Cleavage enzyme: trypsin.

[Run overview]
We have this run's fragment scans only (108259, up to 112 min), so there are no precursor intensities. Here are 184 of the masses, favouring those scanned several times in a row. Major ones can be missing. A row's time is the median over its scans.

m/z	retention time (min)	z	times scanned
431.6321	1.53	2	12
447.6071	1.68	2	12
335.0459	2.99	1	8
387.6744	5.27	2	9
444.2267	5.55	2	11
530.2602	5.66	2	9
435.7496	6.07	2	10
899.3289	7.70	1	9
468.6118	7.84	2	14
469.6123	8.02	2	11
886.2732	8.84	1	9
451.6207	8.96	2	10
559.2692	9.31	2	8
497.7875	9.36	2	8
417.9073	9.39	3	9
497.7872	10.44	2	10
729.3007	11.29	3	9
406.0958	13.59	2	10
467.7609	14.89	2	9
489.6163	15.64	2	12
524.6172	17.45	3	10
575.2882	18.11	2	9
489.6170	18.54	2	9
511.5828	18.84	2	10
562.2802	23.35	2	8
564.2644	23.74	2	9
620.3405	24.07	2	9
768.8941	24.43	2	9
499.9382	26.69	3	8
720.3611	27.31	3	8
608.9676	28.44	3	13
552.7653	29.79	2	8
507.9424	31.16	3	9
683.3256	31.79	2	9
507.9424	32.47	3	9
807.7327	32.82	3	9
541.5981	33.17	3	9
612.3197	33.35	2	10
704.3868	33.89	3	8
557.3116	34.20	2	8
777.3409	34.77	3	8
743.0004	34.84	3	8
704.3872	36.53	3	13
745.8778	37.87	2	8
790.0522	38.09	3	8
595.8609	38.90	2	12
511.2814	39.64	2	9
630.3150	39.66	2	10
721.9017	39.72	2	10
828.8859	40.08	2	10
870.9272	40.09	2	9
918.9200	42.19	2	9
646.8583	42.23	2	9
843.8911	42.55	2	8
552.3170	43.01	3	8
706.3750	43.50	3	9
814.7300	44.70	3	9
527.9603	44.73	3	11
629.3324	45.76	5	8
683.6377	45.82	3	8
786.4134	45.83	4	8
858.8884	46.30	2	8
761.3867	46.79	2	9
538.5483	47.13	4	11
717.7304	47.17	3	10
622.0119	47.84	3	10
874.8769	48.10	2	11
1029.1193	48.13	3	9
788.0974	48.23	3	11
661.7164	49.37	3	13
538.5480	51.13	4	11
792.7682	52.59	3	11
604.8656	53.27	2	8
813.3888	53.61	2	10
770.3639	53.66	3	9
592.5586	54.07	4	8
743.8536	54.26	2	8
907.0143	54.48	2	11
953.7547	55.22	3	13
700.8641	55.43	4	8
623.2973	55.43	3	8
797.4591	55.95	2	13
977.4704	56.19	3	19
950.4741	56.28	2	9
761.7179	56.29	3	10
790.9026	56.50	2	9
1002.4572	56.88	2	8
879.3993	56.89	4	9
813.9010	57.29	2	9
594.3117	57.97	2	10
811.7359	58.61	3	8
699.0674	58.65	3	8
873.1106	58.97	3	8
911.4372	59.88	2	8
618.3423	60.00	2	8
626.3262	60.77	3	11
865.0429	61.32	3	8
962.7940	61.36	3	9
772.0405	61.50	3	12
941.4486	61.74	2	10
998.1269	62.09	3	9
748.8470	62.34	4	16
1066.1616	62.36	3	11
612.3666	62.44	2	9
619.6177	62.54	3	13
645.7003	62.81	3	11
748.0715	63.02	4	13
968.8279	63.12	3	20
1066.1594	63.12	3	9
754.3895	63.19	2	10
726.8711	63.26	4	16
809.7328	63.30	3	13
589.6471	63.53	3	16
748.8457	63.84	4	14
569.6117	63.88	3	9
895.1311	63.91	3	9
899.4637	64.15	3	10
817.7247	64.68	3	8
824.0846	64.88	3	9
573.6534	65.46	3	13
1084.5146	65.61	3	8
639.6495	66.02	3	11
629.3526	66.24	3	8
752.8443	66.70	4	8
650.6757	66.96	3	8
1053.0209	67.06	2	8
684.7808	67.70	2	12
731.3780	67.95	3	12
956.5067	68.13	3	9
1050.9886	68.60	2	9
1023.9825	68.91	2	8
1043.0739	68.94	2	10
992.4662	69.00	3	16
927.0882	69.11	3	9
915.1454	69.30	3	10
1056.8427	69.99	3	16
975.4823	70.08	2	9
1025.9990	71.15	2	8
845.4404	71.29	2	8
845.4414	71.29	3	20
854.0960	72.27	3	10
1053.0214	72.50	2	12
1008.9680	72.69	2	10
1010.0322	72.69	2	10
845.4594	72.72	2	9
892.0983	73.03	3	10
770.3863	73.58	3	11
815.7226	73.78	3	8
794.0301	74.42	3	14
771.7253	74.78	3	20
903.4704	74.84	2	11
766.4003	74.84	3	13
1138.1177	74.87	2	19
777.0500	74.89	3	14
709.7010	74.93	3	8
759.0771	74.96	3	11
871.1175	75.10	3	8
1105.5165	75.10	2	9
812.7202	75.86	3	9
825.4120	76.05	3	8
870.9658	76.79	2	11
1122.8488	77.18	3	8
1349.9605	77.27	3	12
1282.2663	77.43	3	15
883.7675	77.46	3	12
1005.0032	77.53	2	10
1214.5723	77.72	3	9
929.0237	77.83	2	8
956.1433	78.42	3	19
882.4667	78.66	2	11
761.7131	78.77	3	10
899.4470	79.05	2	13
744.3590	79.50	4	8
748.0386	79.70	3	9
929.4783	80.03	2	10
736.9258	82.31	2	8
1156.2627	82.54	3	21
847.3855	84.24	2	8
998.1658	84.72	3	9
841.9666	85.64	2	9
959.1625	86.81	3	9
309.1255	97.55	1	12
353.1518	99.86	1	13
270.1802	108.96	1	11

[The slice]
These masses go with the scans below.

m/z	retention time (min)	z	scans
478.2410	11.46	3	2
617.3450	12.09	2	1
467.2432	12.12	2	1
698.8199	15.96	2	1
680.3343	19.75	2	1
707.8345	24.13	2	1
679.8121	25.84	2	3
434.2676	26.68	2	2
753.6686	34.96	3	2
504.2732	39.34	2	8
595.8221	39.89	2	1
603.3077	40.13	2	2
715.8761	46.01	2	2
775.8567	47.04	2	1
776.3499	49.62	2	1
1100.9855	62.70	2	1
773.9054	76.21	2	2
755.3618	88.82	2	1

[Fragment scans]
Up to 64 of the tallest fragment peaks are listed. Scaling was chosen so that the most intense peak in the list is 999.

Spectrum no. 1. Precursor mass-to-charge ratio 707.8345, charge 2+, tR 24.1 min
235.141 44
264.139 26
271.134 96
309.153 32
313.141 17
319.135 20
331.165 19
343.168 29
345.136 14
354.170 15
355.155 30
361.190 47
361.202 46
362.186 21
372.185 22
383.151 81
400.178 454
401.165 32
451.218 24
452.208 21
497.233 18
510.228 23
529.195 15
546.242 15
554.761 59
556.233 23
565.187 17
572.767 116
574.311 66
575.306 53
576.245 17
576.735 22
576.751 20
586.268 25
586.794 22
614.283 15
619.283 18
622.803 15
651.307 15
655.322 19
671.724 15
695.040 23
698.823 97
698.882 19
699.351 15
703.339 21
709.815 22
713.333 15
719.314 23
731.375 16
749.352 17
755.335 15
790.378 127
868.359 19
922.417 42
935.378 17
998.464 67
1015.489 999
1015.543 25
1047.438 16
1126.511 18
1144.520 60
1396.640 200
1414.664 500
Rank 1: [+57.0215]-GGVEPQSENVWR (70%)
Marked peaks: 271.134 is b3; 345.136 is internal QSE; 355.155 is internal EPQ; 361.202 is y2; 372.185 is a4; 400.178 is b4; 451.218 is y7-NH3 2+; 497.233 is b5; 556.233 is internal PQSEN; 572.767 is y9 2+; 574.311 is y4; 698.823 is precursor-H2O 2+; 703.339 is y5; 790.378 is y6; 998.464 is y8-NH3; 1015.489 is y8; 1126.511 is y9-H2O; 1144.520 is y9; 1414.664 is precursor

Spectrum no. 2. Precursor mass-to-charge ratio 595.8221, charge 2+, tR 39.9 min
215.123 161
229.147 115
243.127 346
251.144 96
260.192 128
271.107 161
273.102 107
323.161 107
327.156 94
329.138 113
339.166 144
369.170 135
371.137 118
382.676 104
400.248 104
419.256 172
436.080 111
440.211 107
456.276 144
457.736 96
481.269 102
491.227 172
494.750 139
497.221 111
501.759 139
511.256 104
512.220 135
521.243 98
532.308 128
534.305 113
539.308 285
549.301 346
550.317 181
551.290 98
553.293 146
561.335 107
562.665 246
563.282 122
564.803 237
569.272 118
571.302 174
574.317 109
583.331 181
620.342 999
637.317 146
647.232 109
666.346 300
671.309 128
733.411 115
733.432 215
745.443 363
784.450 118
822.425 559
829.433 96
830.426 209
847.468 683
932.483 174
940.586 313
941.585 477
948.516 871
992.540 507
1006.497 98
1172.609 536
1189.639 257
Rank 1: LETNLAMTGLK (99%)
Marked peaks: 260.192 is y2; 400.248 is y4-H2O; 440.211 is b4-H2O; 549.301 is y5; 553.293 is b5-H2O; 571.302 is b5; 620.342 is y6; 733.432 is y7; 847.468 is y8; 948.516 is y9

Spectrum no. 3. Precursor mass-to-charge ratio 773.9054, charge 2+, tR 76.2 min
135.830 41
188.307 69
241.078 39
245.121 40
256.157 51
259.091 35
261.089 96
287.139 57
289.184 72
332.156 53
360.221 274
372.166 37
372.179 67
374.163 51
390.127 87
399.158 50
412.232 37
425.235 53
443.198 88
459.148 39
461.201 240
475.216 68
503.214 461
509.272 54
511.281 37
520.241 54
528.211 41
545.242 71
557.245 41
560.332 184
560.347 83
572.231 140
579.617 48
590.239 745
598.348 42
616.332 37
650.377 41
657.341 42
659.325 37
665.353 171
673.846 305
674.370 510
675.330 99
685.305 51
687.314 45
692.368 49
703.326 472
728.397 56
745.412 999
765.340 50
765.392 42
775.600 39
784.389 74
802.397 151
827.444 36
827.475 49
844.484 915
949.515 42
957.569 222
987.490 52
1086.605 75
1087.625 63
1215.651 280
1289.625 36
Rank 1: SIMEEIVANSLAAAK (99%)
Marked peaks: 241.078 is internal EE-H2O; 259.091 is internal EE; 261.089 is internal ME; 289.184 is y3; 332.156 is b3; 360.221 is y4; 390.127 is internal MEE; 443.198 is b4-H2O; 461.201 is b4; 503.214 is internal IMEE; 560.347 is y6; 572.231 is b5-H2O; 590.239 is b5; 657.341 is y7-NH3; 673.846 is y13 2+; 674.370 is y7; 675.330 is a6; 685.305 is b6-H2O; 703.326 is b6; 728.397 is y8-NH3; 745.412 is y8; 765.392 is precursor-NH3 2+; 784.389 is b7-H2O; 802.397 is b7; 827.444 is y9-NH3; 844.484 is y9; 957.569 is y10; 987.490 is b9; 1086.605 is y11; 1215.651 is y12

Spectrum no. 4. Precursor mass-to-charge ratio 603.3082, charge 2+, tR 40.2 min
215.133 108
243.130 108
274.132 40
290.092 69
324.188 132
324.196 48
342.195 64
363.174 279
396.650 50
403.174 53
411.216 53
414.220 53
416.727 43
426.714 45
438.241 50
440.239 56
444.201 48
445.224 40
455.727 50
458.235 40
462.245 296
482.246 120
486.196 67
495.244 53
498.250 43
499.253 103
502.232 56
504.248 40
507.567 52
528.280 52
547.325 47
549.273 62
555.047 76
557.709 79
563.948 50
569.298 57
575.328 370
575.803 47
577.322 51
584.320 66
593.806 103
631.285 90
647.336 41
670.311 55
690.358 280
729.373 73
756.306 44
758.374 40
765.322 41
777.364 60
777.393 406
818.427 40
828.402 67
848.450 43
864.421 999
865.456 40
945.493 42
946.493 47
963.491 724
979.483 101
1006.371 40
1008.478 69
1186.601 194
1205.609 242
Rank 1: EIVSSDIVGMR (99%)
Marked peaks: 215.133 is a2; 243.130 is b2; 324.188 is b3-H2O; 342.195 is b3; 363.174 is y3; 411.216 is b4-H2O; 445.224 is y4-NH3; 462.245 is y4; 482.246 is y9 2+; 498.250 is b5-H2O; 575.328 is y5; 631.285 is b6; 690.358 is y6; 777.393 is y7; 864.421 is y8; 945.493 is y9-H2O; 946.493 is y9-H2O isotope; 963.491 is y9; 1205.609 is precursor

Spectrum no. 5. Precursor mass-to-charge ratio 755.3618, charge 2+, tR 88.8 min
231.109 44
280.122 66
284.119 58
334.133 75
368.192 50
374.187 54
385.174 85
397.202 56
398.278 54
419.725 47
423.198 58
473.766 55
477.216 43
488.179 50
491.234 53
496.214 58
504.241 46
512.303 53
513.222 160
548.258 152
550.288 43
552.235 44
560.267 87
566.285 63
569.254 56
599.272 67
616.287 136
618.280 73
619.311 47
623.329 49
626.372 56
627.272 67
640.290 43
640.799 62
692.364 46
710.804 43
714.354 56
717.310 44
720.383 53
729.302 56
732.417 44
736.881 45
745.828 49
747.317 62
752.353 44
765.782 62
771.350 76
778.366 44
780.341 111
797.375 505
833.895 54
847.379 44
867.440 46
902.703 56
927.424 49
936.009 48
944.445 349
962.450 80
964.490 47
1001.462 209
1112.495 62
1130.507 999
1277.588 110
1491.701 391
Rank 1: DPATGANGLFGEFLT (99%)
Marked peaks: 284.119 is b3; 385.174 is b4; 513.222 is b6; 566.285 is y5; 627.272 is b7; 780.341 is b9-NH3; 797.375 is b9; 927.424 is b10-NH3; 944.445 is b10; 1001.462 is b11; 1112.495 is b12-H2O; 1130.507 is b12; 1277.588 is b13

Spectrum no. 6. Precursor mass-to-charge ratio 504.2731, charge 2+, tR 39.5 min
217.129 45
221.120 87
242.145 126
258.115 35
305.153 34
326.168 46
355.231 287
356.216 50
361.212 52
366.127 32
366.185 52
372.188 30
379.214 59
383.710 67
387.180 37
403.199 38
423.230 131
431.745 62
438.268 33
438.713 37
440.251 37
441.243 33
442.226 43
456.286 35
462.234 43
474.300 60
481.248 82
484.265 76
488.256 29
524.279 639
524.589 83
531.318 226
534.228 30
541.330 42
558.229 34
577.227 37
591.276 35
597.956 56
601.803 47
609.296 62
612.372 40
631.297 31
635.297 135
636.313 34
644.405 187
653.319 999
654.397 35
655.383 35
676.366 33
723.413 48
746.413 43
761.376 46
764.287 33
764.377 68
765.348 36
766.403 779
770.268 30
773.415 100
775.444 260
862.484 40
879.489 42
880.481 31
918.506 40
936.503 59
Rank 1: AGLLETTFR (99%)
Marked peaks: 242.145 is b3; 305.153 is y2-NH3; 355.231 is b4; 356.216 is internal LLE; 383.710 is y6 2+; 423.230 is y3; 440.251 is y7 2+; 484.265 is b5; 524.279 is y4; 653.319 is y5; 766.403 is y6; 879.489 is y7; 918.506 is y8-H2O; 936.503 is y8

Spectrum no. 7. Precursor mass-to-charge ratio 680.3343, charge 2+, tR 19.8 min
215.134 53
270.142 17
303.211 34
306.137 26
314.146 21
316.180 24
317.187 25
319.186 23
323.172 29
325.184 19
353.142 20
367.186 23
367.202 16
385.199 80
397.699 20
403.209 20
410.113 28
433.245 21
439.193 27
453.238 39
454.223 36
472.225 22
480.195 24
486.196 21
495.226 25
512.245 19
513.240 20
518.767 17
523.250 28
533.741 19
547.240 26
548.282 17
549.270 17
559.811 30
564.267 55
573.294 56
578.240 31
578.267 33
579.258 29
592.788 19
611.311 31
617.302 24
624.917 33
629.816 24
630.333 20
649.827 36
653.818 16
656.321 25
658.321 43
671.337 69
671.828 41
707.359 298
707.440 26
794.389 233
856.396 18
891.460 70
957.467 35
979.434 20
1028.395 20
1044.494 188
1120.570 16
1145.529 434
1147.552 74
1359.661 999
Rank 1: TLTSYSPC[+57.0215]FRK (99%)
Marked peaks: 303.211 is y2; 316.180 is b3; 397.699 is y6 2+; 564.267 is y9-H2O 2+; 629.816 is y10 2+; 707.359 is y5; 794.389 is y6; 1044.494 is y8; 1145.529 is y9; 1359.661 is precursor

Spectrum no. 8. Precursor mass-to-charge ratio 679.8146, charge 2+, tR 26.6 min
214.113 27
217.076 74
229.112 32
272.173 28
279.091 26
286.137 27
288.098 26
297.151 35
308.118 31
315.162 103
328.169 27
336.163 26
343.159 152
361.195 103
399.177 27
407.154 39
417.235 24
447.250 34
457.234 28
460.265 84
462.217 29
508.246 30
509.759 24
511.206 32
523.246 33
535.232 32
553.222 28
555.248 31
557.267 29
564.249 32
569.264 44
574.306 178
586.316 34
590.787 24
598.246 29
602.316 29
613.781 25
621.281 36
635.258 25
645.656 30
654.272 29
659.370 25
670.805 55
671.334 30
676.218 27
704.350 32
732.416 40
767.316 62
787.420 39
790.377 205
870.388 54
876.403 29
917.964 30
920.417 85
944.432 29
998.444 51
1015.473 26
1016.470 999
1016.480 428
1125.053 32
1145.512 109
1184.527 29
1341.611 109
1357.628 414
Rank 1: GGVEPQ[+0.9840]SENVWR (98%)
Marked peaks: 286.137 is internal GVE; 315.162 is a4; 343.159 is b4; 361.195 is y2; 460.265 is y3; 564.249 is y9-H2O 2+; 569.264 is b6; 574.306 is y4; 613.781 is y10-H2O 2+; 670.805 is precursor-H2O 2+; 767.316 is b8-H2O; 790.377 is y6; 998.444 is b10; 1016.480 is y8; 1145.512 is y9; 1184.527 is b11

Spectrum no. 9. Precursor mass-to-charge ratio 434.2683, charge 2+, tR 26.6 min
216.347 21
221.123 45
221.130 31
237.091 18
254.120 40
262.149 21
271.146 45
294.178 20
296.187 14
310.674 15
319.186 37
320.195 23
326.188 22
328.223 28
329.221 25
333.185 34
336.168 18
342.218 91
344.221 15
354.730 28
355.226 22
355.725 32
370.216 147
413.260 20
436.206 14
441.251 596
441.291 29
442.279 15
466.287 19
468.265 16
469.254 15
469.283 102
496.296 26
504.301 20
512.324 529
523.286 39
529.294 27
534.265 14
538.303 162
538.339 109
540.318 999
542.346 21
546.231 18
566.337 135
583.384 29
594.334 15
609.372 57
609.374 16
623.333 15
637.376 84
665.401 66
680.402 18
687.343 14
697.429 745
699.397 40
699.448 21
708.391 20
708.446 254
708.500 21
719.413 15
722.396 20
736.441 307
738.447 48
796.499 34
Rank 1: AVNRVPVL (99%)
Marked peaks: 221.130 is b4 2+; 262.149 is b5-NH3 2+; 271.146 is internal NR; 310.674 is b6-NH3 2+; 319.186 is b6 2+; 328.223 is y3; 370.216 is internal VNR; 413.260 is a4; 441.251 is b4; 469.283 is internal VNRV; 512.324 is a5; 523.286 is b5-NH3; 540.318 is b5; 583.384 is y5; 609.374 is a6; 637.376 is b6; 680.402 is y6-NH3; 697.429 is y6; 708.446 is a7; 719.413 is b7-NH3; 736.441 is b7; 796.499 is y7

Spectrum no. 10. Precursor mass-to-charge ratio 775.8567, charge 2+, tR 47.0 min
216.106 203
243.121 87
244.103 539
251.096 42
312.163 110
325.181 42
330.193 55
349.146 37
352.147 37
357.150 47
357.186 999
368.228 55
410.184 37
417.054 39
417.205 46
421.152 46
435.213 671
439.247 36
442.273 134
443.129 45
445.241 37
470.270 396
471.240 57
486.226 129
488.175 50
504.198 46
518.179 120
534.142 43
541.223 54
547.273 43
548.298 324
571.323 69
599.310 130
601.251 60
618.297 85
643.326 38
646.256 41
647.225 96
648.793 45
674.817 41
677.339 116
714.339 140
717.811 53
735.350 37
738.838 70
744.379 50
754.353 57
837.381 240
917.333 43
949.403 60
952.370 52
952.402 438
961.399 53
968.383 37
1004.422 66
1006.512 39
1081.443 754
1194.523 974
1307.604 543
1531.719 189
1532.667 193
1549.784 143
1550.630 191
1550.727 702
Rank 1: GWIIEDC[+57.0215]EISNSK (99%)
Marked peaks: 244.103 is b2; 357.186 is b3; 410.184 is y7-H2O 2+; 417.205 is y4-H2O; 435.213 is y4; 470.270 is b4; 471.240 is internal IIED; 534.142 is internal EDC[+57.0215]E; 541.223 is y9 2+; 548.298 is y5; 571.323 is a5; 599.310 is b5; 677.339 is y6; 714.339 is b6; 738.838 is y12-NH3 2+; 837.381 is y7; 952.402 is y8; 1081.443 is y9; 1194.523 is y10; 1307.604 is y11

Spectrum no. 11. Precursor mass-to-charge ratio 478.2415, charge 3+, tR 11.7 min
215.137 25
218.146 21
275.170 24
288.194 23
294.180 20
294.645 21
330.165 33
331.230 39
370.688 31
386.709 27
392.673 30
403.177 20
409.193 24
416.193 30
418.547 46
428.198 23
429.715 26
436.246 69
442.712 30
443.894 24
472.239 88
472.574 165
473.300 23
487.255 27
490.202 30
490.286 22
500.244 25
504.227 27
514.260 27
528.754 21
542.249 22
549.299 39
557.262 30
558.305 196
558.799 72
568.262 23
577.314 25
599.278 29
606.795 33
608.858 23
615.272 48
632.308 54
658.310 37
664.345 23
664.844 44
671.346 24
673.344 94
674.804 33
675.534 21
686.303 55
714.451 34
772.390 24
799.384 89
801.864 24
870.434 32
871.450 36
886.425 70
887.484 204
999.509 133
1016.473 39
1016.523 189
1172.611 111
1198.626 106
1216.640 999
Rank 1: SETVEEREAALAK (99%)
Marked peaks: 218.146 is y2; 331.230 is y3; 416.193 is b7 2+; 472.239 is precursor-H2O 3+; 473.300 is y5; 514.260 is internal VEER; 549.299 is y10-H2O 2+; 558.305 is y10 2+; 599.278 is b11-H2O 2+; 664.345 is y12-H2O 2+; 673.344 is y12 2+; 887.484 is y8; 999.509 is y9-NH3; 1016.523 is y9; 1198.626 is y11-H2O; 1216.640 is y11

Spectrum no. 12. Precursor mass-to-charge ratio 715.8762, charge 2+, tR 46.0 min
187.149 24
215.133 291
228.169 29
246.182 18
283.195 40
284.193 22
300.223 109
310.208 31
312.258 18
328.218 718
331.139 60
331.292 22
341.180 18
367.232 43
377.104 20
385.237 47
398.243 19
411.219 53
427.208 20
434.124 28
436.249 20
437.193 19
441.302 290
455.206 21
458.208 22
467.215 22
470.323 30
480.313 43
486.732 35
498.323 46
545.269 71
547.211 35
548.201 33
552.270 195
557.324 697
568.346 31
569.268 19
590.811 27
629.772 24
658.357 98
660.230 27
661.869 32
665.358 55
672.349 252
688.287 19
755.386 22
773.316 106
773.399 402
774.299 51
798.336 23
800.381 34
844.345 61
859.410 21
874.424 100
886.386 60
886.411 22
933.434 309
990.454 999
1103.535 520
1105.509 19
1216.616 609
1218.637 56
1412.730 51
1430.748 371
Rank 1: TLILGC[+57.0215]TDPEIAK (99%)
Marked peaks: 284.193 is internal ILG; 300.223 is a3; 310.208 is b3-H2O; 328.218 is b3; 331.139 is internal LGC[+57.0215]; 411.219 is internal PEIA; 441.302 is b4; 458.208 is y8-H2O 2+; 467.215 is y8 2+; 480.313 is b5-H2O; 486.732 is y9-H2O 2+; 498.323 is b5; 552.270 is y10 2+; 557.324 is y5; 658.357 is b6; 665.358 is y12 2+; 672.349 is y6; 755.386 is y7-H2O; 773.399 is y7; 874.424 is b8; 933.434 is y8; 990.454 is y9; 1103.535 is y10; 1216.616 is y11; 1430.748 is precursor

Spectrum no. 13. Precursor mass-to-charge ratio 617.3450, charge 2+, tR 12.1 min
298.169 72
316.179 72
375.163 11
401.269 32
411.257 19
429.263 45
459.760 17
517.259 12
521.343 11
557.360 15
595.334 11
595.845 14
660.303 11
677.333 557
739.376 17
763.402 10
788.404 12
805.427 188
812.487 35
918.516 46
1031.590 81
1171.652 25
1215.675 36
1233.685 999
Rank 1: TTLLKPGGYQR (90%)
Marked peaks: 298.169 is b3-H2O; 316.179 is b3; 375.163 is internal PGGY; 411.257 is b4-H2O; 429.263 is b4; 459.760 is y8 2+; 557.360 is b5; 660.303 is y6-NH3; 677.333 is y6; 788.404 is y7-NH3; 805.427 is y7; 918.516 is y8; 1031.590 is y9; 1233.685 is precursor

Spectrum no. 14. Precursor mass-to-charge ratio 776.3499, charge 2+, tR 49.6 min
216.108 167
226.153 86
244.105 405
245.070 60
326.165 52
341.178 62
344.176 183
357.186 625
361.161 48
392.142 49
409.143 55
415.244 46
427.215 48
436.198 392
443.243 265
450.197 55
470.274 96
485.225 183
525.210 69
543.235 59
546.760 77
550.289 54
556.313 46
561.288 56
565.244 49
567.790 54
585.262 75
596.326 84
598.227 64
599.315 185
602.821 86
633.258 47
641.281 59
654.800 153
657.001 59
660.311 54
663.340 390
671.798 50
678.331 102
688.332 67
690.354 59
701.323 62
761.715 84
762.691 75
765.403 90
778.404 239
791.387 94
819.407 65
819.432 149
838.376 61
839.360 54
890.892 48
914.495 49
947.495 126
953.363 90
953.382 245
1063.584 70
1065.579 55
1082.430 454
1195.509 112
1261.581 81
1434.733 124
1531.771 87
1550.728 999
Relative to scan 10, the neutral mass is about 0.99 Da heavier. Recurring here: scan 10's b2, b3, b4 and b5. Moved by the same mass: that scan's y4 to 436.198, y6 to 678.331, y7 to 838.376, y8 to 953.382, y9 to 1082.430.
Rank 1: GWIIEDC[+57.0215]EISN[+0.9840]SK (85%)
Marked peaks: 216.108 is a2; 244.105 is b2; 357.186 is b3; 436.198 is y4; 470.274 is b4; 599.315 is b5; 654.800 is y11 2+; 660.311 is y6-H2O; 678.331 is y6; 838.376 is y7; 953.382 is y8; 1082.430 is y9; 1195.509 is y10

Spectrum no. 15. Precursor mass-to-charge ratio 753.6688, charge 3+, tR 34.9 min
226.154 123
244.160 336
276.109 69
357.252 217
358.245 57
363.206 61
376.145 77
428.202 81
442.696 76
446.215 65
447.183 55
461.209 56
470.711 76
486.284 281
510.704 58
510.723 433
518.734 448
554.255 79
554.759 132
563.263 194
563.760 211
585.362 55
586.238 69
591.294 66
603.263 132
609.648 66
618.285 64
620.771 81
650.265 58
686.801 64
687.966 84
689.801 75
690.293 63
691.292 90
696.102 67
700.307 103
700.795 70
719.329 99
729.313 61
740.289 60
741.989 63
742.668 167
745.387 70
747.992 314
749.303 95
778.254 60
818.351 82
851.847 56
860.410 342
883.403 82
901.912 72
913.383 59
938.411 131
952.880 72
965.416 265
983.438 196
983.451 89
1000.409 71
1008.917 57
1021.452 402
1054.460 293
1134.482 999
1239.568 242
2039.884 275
Rank 1: AFKENEYTAANC[+57.0215]DC[+57.0215]VELPK (99%)
Marked peaks: 226.154 is y2-H2O; 244.160 is y2; 357.252 is y3; 486.284 is y4; 510.723 is y8 2+; 518.734 is b9-H2O 2+; 554.255 is b10-H2O 2+; 554.759 is b10-NH3 2+; 563.263 is b10 2+; 563.760 is b10 2+ isotope; 585.362 is y5; 603.263 is y10 2+; 691.292 is b12-H2O 2+; 700.307 is b12 2+; 719.329 is b6; 745.387 is y6; 747.992 is precursor-NH3 3+; 749.303 is b13-NH3 2+; 860.410 is y7; 965.416 is b8-H2O; 983.451 is b8; 1054.460 is b9; 1134.482 is y9; 1239.568 is b11

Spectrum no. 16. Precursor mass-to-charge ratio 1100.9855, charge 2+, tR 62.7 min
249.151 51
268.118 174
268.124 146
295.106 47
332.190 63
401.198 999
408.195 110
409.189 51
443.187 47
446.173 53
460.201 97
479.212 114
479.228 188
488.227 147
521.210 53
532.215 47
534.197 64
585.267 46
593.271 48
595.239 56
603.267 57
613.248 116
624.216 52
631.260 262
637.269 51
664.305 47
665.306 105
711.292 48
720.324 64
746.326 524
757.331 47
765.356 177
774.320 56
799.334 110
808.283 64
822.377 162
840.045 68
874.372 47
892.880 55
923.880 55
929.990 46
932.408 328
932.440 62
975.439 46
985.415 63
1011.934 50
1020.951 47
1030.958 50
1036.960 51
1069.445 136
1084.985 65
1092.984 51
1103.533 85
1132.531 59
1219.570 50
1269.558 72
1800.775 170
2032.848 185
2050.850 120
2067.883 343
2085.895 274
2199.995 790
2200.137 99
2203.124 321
Rank 1: MYIANATGC[+57.0215]SSIWGNSSPSTP (99%)
Marked peaks: 295.106 is b2; 401.198 is y4; 408.195 is b3; 479.228 is b4; 488.227 is y5; 593.271 is b5; 664.305 is b6; 746.326 is y8; 765.356 is b7; 822.377 is b8; 932.408 is y9; 1069.445 is b10; 1132.531 is y11; 1219.570 is y12; 1269.558 is b12; 1800.775 is b17; 2067.883 is b20-H2O; 2085.895 is b20

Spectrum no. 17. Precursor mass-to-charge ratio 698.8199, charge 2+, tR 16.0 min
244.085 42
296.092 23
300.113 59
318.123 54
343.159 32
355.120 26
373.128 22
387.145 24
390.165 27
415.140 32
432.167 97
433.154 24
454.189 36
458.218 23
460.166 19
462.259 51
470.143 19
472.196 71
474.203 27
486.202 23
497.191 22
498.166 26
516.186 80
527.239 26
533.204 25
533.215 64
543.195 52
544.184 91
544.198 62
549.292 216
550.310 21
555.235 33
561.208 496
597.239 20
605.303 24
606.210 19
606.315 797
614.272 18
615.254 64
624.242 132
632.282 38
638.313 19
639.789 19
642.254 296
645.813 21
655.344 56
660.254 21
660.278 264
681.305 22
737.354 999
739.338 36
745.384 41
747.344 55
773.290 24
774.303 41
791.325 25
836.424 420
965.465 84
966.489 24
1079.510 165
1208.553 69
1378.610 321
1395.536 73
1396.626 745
Rank 1: TSENEVMGSSSIR (99%)
Marked peaks: 300.113 is b3-H2O; 318.123 is b3; 343.159 is internal NEV; 415.140 is b4-NH3; 432.167 is b4; 460.166 is internal SENE; 462.259 is y4; 533.215 is a5; 543.195 is b5-H2O; 544.184 is b5-NH3; 549.292 is y5; 561.208 is b5; 606.315 is y6; 632.282 is a6; 639.789 is y12-NH3 2+; 660.278 is b6; 737.354 is y7; 774.303 is b7-NH3; 791.325 is b7; 836.424 is y8; 965.465 is y9; 1079.510 is y10; 1208.553 is y11; 1396.626 is precursor

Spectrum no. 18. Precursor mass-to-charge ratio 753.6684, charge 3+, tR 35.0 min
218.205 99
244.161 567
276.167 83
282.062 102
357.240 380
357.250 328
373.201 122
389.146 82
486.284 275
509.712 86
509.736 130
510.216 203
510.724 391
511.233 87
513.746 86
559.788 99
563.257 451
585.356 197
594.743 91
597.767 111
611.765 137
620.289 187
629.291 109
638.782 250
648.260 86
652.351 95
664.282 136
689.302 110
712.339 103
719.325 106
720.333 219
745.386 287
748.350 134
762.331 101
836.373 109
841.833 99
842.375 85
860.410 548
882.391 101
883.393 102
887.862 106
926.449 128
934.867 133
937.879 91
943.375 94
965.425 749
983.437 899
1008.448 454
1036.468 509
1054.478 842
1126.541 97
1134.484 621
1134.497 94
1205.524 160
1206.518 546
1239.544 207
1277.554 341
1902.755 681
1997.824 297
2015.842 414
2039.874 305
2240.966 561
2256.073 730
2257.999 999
The same precursor as scan 15 and at about the same time. The peaks in common include scan 15's y2, y3, y4, y5, y6, y7, y8 2+ and y9.
Rank 1: AFKENEYTAANC[+57.0215]DC[+57.0215]VELPK (99%)
Marked peaks: 244.161 is y2; 276.167 is internal FK; 357.250 is y3; 373.201 is y6 2+; 389.146 is internal C[+57.0215]VE; 486.284 is y4; 510.724 is y8 2+; 563.257 is b10 2+; 585.356 is y5; 594.743 is y10-NH3 2+; 611.765 is b11-NH3 2+; 620.289 is b11 2+; 638.782 is y11 2+; 689.302 is y12 2+; 719.325 is b6; 745.386 is y6; 762.331 is y13-NH3 2+; 860.410 is y7; 882.391 is b7; 883.393 is y15-H2O 2+; 943.375 is b16-NH3 2+; 965.425 is b8-H2O; 983.437 is b8; 1036.468 is b9-H2O; 1054.478 is b9; 1134.497 is y9; 1205.524 is y10; 1239.544 is b11; 1902.755 is b16; 1997.824 is b17-H2O; 2015.842 is b17

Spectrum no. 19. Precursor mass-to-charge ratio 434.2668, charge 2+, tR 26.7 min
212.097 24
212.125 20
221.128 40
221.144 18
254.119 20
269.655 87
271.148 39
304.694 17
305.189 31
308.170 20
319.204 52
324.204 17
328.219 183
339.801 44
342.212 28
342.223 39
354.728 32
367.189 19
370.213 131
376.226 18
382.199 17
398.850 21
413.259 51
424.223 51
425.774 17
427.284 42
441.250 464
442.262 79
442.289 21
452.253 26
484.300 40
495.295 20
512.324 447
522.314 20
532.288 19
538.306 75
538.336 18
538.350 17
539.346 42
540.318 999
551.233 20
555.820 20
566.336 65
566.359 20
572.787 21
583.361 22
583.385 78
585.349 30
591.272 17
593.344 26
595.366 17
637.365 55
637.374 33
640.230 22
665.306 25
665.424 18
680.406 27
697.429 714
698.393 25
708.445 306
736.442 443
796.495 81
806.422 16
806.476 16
Same precursor as scan 9 and at about the same time. Recurring here: that scan's b4 2+, b5, b6, b7, y3, y5, y6 and y7.
Rank 1: AVNRVPVL (90%)
Marked peaks: 212.125 is b4-H2O 2+; 221.128 is b4 2+; 271.148 is internal NR; 328.219 is y3; 370.213 is internal VNR; 413.259 is a4; 424.223 is b4-NH3; 427.284 is y4; 441.250 is b4; 512.324 is a5; 522.314 is b5-H2O; 540.318 is b5; 566.359 is y5-NH3; 583.385 is y5; 637.374 is b6; 680.406 is y6-NH3; 697.429 is y6; 708.445 is a7; 736.442 is b7; 796.495 is y7

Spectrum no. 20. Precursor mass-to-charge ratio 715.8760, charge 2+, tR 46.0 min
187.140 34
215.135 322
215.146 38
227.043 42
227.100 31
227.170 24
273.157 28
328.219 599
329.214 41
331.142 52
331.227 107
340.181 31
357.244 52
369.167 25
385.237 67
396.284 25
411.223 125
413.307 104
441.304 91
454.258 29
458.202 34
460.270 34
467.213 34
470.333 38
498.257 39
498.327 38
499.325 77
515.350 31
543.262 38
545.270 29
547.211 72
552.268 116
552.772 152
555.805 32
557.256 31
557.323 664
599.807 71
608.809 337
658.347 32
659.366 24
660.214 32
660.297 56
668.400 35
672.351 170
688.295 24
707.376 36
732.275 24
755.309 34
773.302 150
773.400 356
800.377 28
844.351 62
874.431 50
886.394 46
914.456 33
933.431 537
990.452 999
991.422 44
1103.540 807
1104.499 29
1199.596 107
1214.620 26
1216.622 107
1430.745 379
Same precursor as scan 12 and at about the same time. The peaks in common include that scan's y6, y7, y8, y8 2+, y9, y10, y10 2+ and y11.
Rank 1: TLILGC[+57.0215]TDPEIAK (99%)
Marked peaks: 187.140 is a2; 215.135 is b2; 227.100 is internal PE; 328.219 is b3; 331.142 is internal LGC[+57.0215]; 331.227 is y3; 340.181 is internal PEI; 411.223 is internal PEIA; 413.307 is a4; 441.304 is b4; 460.270 is y4; 467.213 is y8 2+; 470.333 is a5; 498.327 is b5; 543.262 is y10-H2O 2+; 552.268 is y10 2+; 552.772 is y10 2+ isotope; 557.323 is y5; 599.807 is y11-H2O 2+; 608.809 is y11 2+; 658.347 is b6; 672.351 is y6; 707.376 is precursor-NH3 2+; 773.400 is y7; 874.431 is b8; 933.431 is y8; 990.452 is y9; 1103.540 is y10; 1199.596 is y11-NH3; 1216.622 is y11; 1430.745 is precursor

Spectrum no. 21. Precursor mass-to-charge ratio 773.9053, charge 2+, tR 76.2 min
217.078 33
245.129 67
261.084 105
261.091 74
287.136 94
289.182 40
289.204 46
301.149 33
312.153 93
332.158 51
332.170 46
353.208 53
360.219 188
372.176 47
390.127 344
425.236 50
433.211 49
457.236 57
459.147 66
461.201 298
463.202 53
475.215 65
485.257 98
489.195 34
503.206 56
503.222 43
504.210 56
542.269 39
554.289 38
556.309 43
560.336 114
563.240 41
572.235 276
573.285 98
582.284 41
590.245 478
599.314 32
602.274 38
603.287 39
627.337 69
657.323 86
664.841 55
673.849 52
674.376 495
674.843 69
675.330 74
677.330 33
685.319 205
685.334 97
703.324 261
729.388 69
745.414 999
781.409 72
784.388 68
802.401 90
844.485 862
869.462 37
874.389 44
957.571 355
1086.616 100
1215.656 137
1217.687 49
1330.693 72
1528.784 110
The same precursor as scan 3 and at about the same time. Recurring here: scan 3's y6, y7, y8, y9, y10, y11, y12 and y13 2+.
Rank 1: SIMEEIVANSLAAAK (99%)
Marked peaks: 245.129 is internal IM; 289.182 is y3; 332.158 is b3; 360.219 is y4; 372.176 is internal EEI; 433.211 is a4; 461.201 is b4; 560.336 is y6; 572.235 is b5-H2O; 590.245 is b5; 599.314 is y12-H2O 2+; 664.841 is y13-H2O 2+; 673.849 is y13 2+; 674.376 is y7; 675.330 is a6; 685.319 is b6-H2O; 703.324 is b6; 745.414 is y8; 784.388 is b7-H2O; 802.401 is b7; 844.485 is y9; 957.571 is y10; 1086.616 is y11; 1215.656 is y12

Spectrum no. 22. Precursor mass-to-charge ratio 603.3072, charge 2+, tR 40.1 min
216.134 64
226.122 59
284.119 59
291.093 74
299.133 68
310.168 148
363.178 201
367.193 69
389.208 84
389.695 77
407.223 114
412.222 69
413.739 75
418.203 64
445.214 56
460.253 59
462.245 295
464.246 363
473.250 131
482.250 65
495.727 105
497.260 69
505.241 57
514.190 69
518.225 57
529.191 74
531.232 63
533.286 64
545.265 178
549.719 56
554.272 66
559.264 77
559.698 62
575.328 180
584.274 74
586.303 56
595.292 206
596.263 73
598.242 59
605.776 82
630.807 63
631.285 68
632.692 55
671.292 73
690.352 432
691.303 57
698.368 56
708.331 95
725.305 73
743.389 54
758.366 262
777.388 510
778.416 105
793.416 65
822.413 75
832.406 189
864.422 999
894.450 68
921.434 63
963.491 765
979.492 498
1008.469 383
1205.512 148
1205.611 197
Same precursor as scan 4 and at about the same time. The peaks in common include that scan's y3, y4, y5, y6, y7, y8, y9 and y9 2+.
Rank 1: EIVSSDIVGMR (99%)
Marked peaks: 363.178 is y3; 445.214 is y4-NH3; 462.245 is y4; 482.250 is y9 2+; 575.328 is y5; 631.285 is b6; 690.352 is y6; 777.388 is y7; 864.422 is y8; 963.491 is y9; 1205.611 is precursor

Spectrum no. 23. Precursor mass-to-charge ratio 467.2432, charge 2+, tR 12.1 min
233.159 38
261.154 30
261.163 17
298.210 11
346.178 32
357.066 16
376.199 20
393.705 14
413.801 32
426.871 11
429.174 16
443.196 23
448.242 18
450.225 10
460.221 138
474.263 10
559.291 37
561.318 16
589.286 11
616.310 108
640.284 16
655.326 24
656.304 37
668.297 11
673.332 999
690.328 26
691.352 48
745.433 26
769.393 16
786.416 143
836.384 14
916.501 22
Rank 1: FLGGVNGNR (99%)
Marked peaks: 233.159 is a2; 261.154 is b2; 346.178 is y3; 393.705 is y8 2+; 443.196 is y4-NH3; 460.221 is y4; 474.263 is b5; 559.291 is y5; 616.310 is y6; 656.304 is y7-NH3; 673.332 is y7; 769.393 is y8-NH3; 786.416 is y8

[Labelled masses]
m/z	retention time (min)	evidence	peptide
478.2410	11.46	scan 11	SETVEEREAALAK
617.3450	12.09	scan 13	TTLLKPGGYQR
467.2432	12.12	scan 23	FLGGVNGNR
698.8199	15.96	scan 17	TSENEVMGSSSIR
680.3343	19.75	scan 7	TLTSYSPC[+57.0215]FRK
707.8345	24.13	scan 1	[+57.0215]-GGVEPQSENVWR (uncertain)
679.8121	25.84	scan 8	GGVEPQ[+0.9840]SENVWR
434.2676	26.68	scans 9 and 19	AVNRVPVL
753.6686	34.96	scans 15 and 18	AFKENEYTAANC[+57.0215]DC[+57.0215]VELPK
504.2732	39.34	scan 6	AGLLETTFR
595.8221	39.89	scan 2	LETNLAMTGLK
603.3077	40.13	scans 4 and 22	EIVSSDIVGMR
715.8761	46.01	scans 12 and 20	TLILGC[+57.0215]TDPEIAK
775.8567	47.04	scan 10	GWIIEDC[+57.0215]EISNSK
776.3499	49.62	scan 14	GWIIEDC[+57.0215]EISN[+0.9840]SK
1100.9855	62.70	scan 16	MYIANATGC[+57.0215]SSIWGNSSPSTP
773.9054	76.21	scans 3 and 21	SIMEEIVANSLAAAK
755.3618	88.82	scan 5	DPATGANGLFGEFLT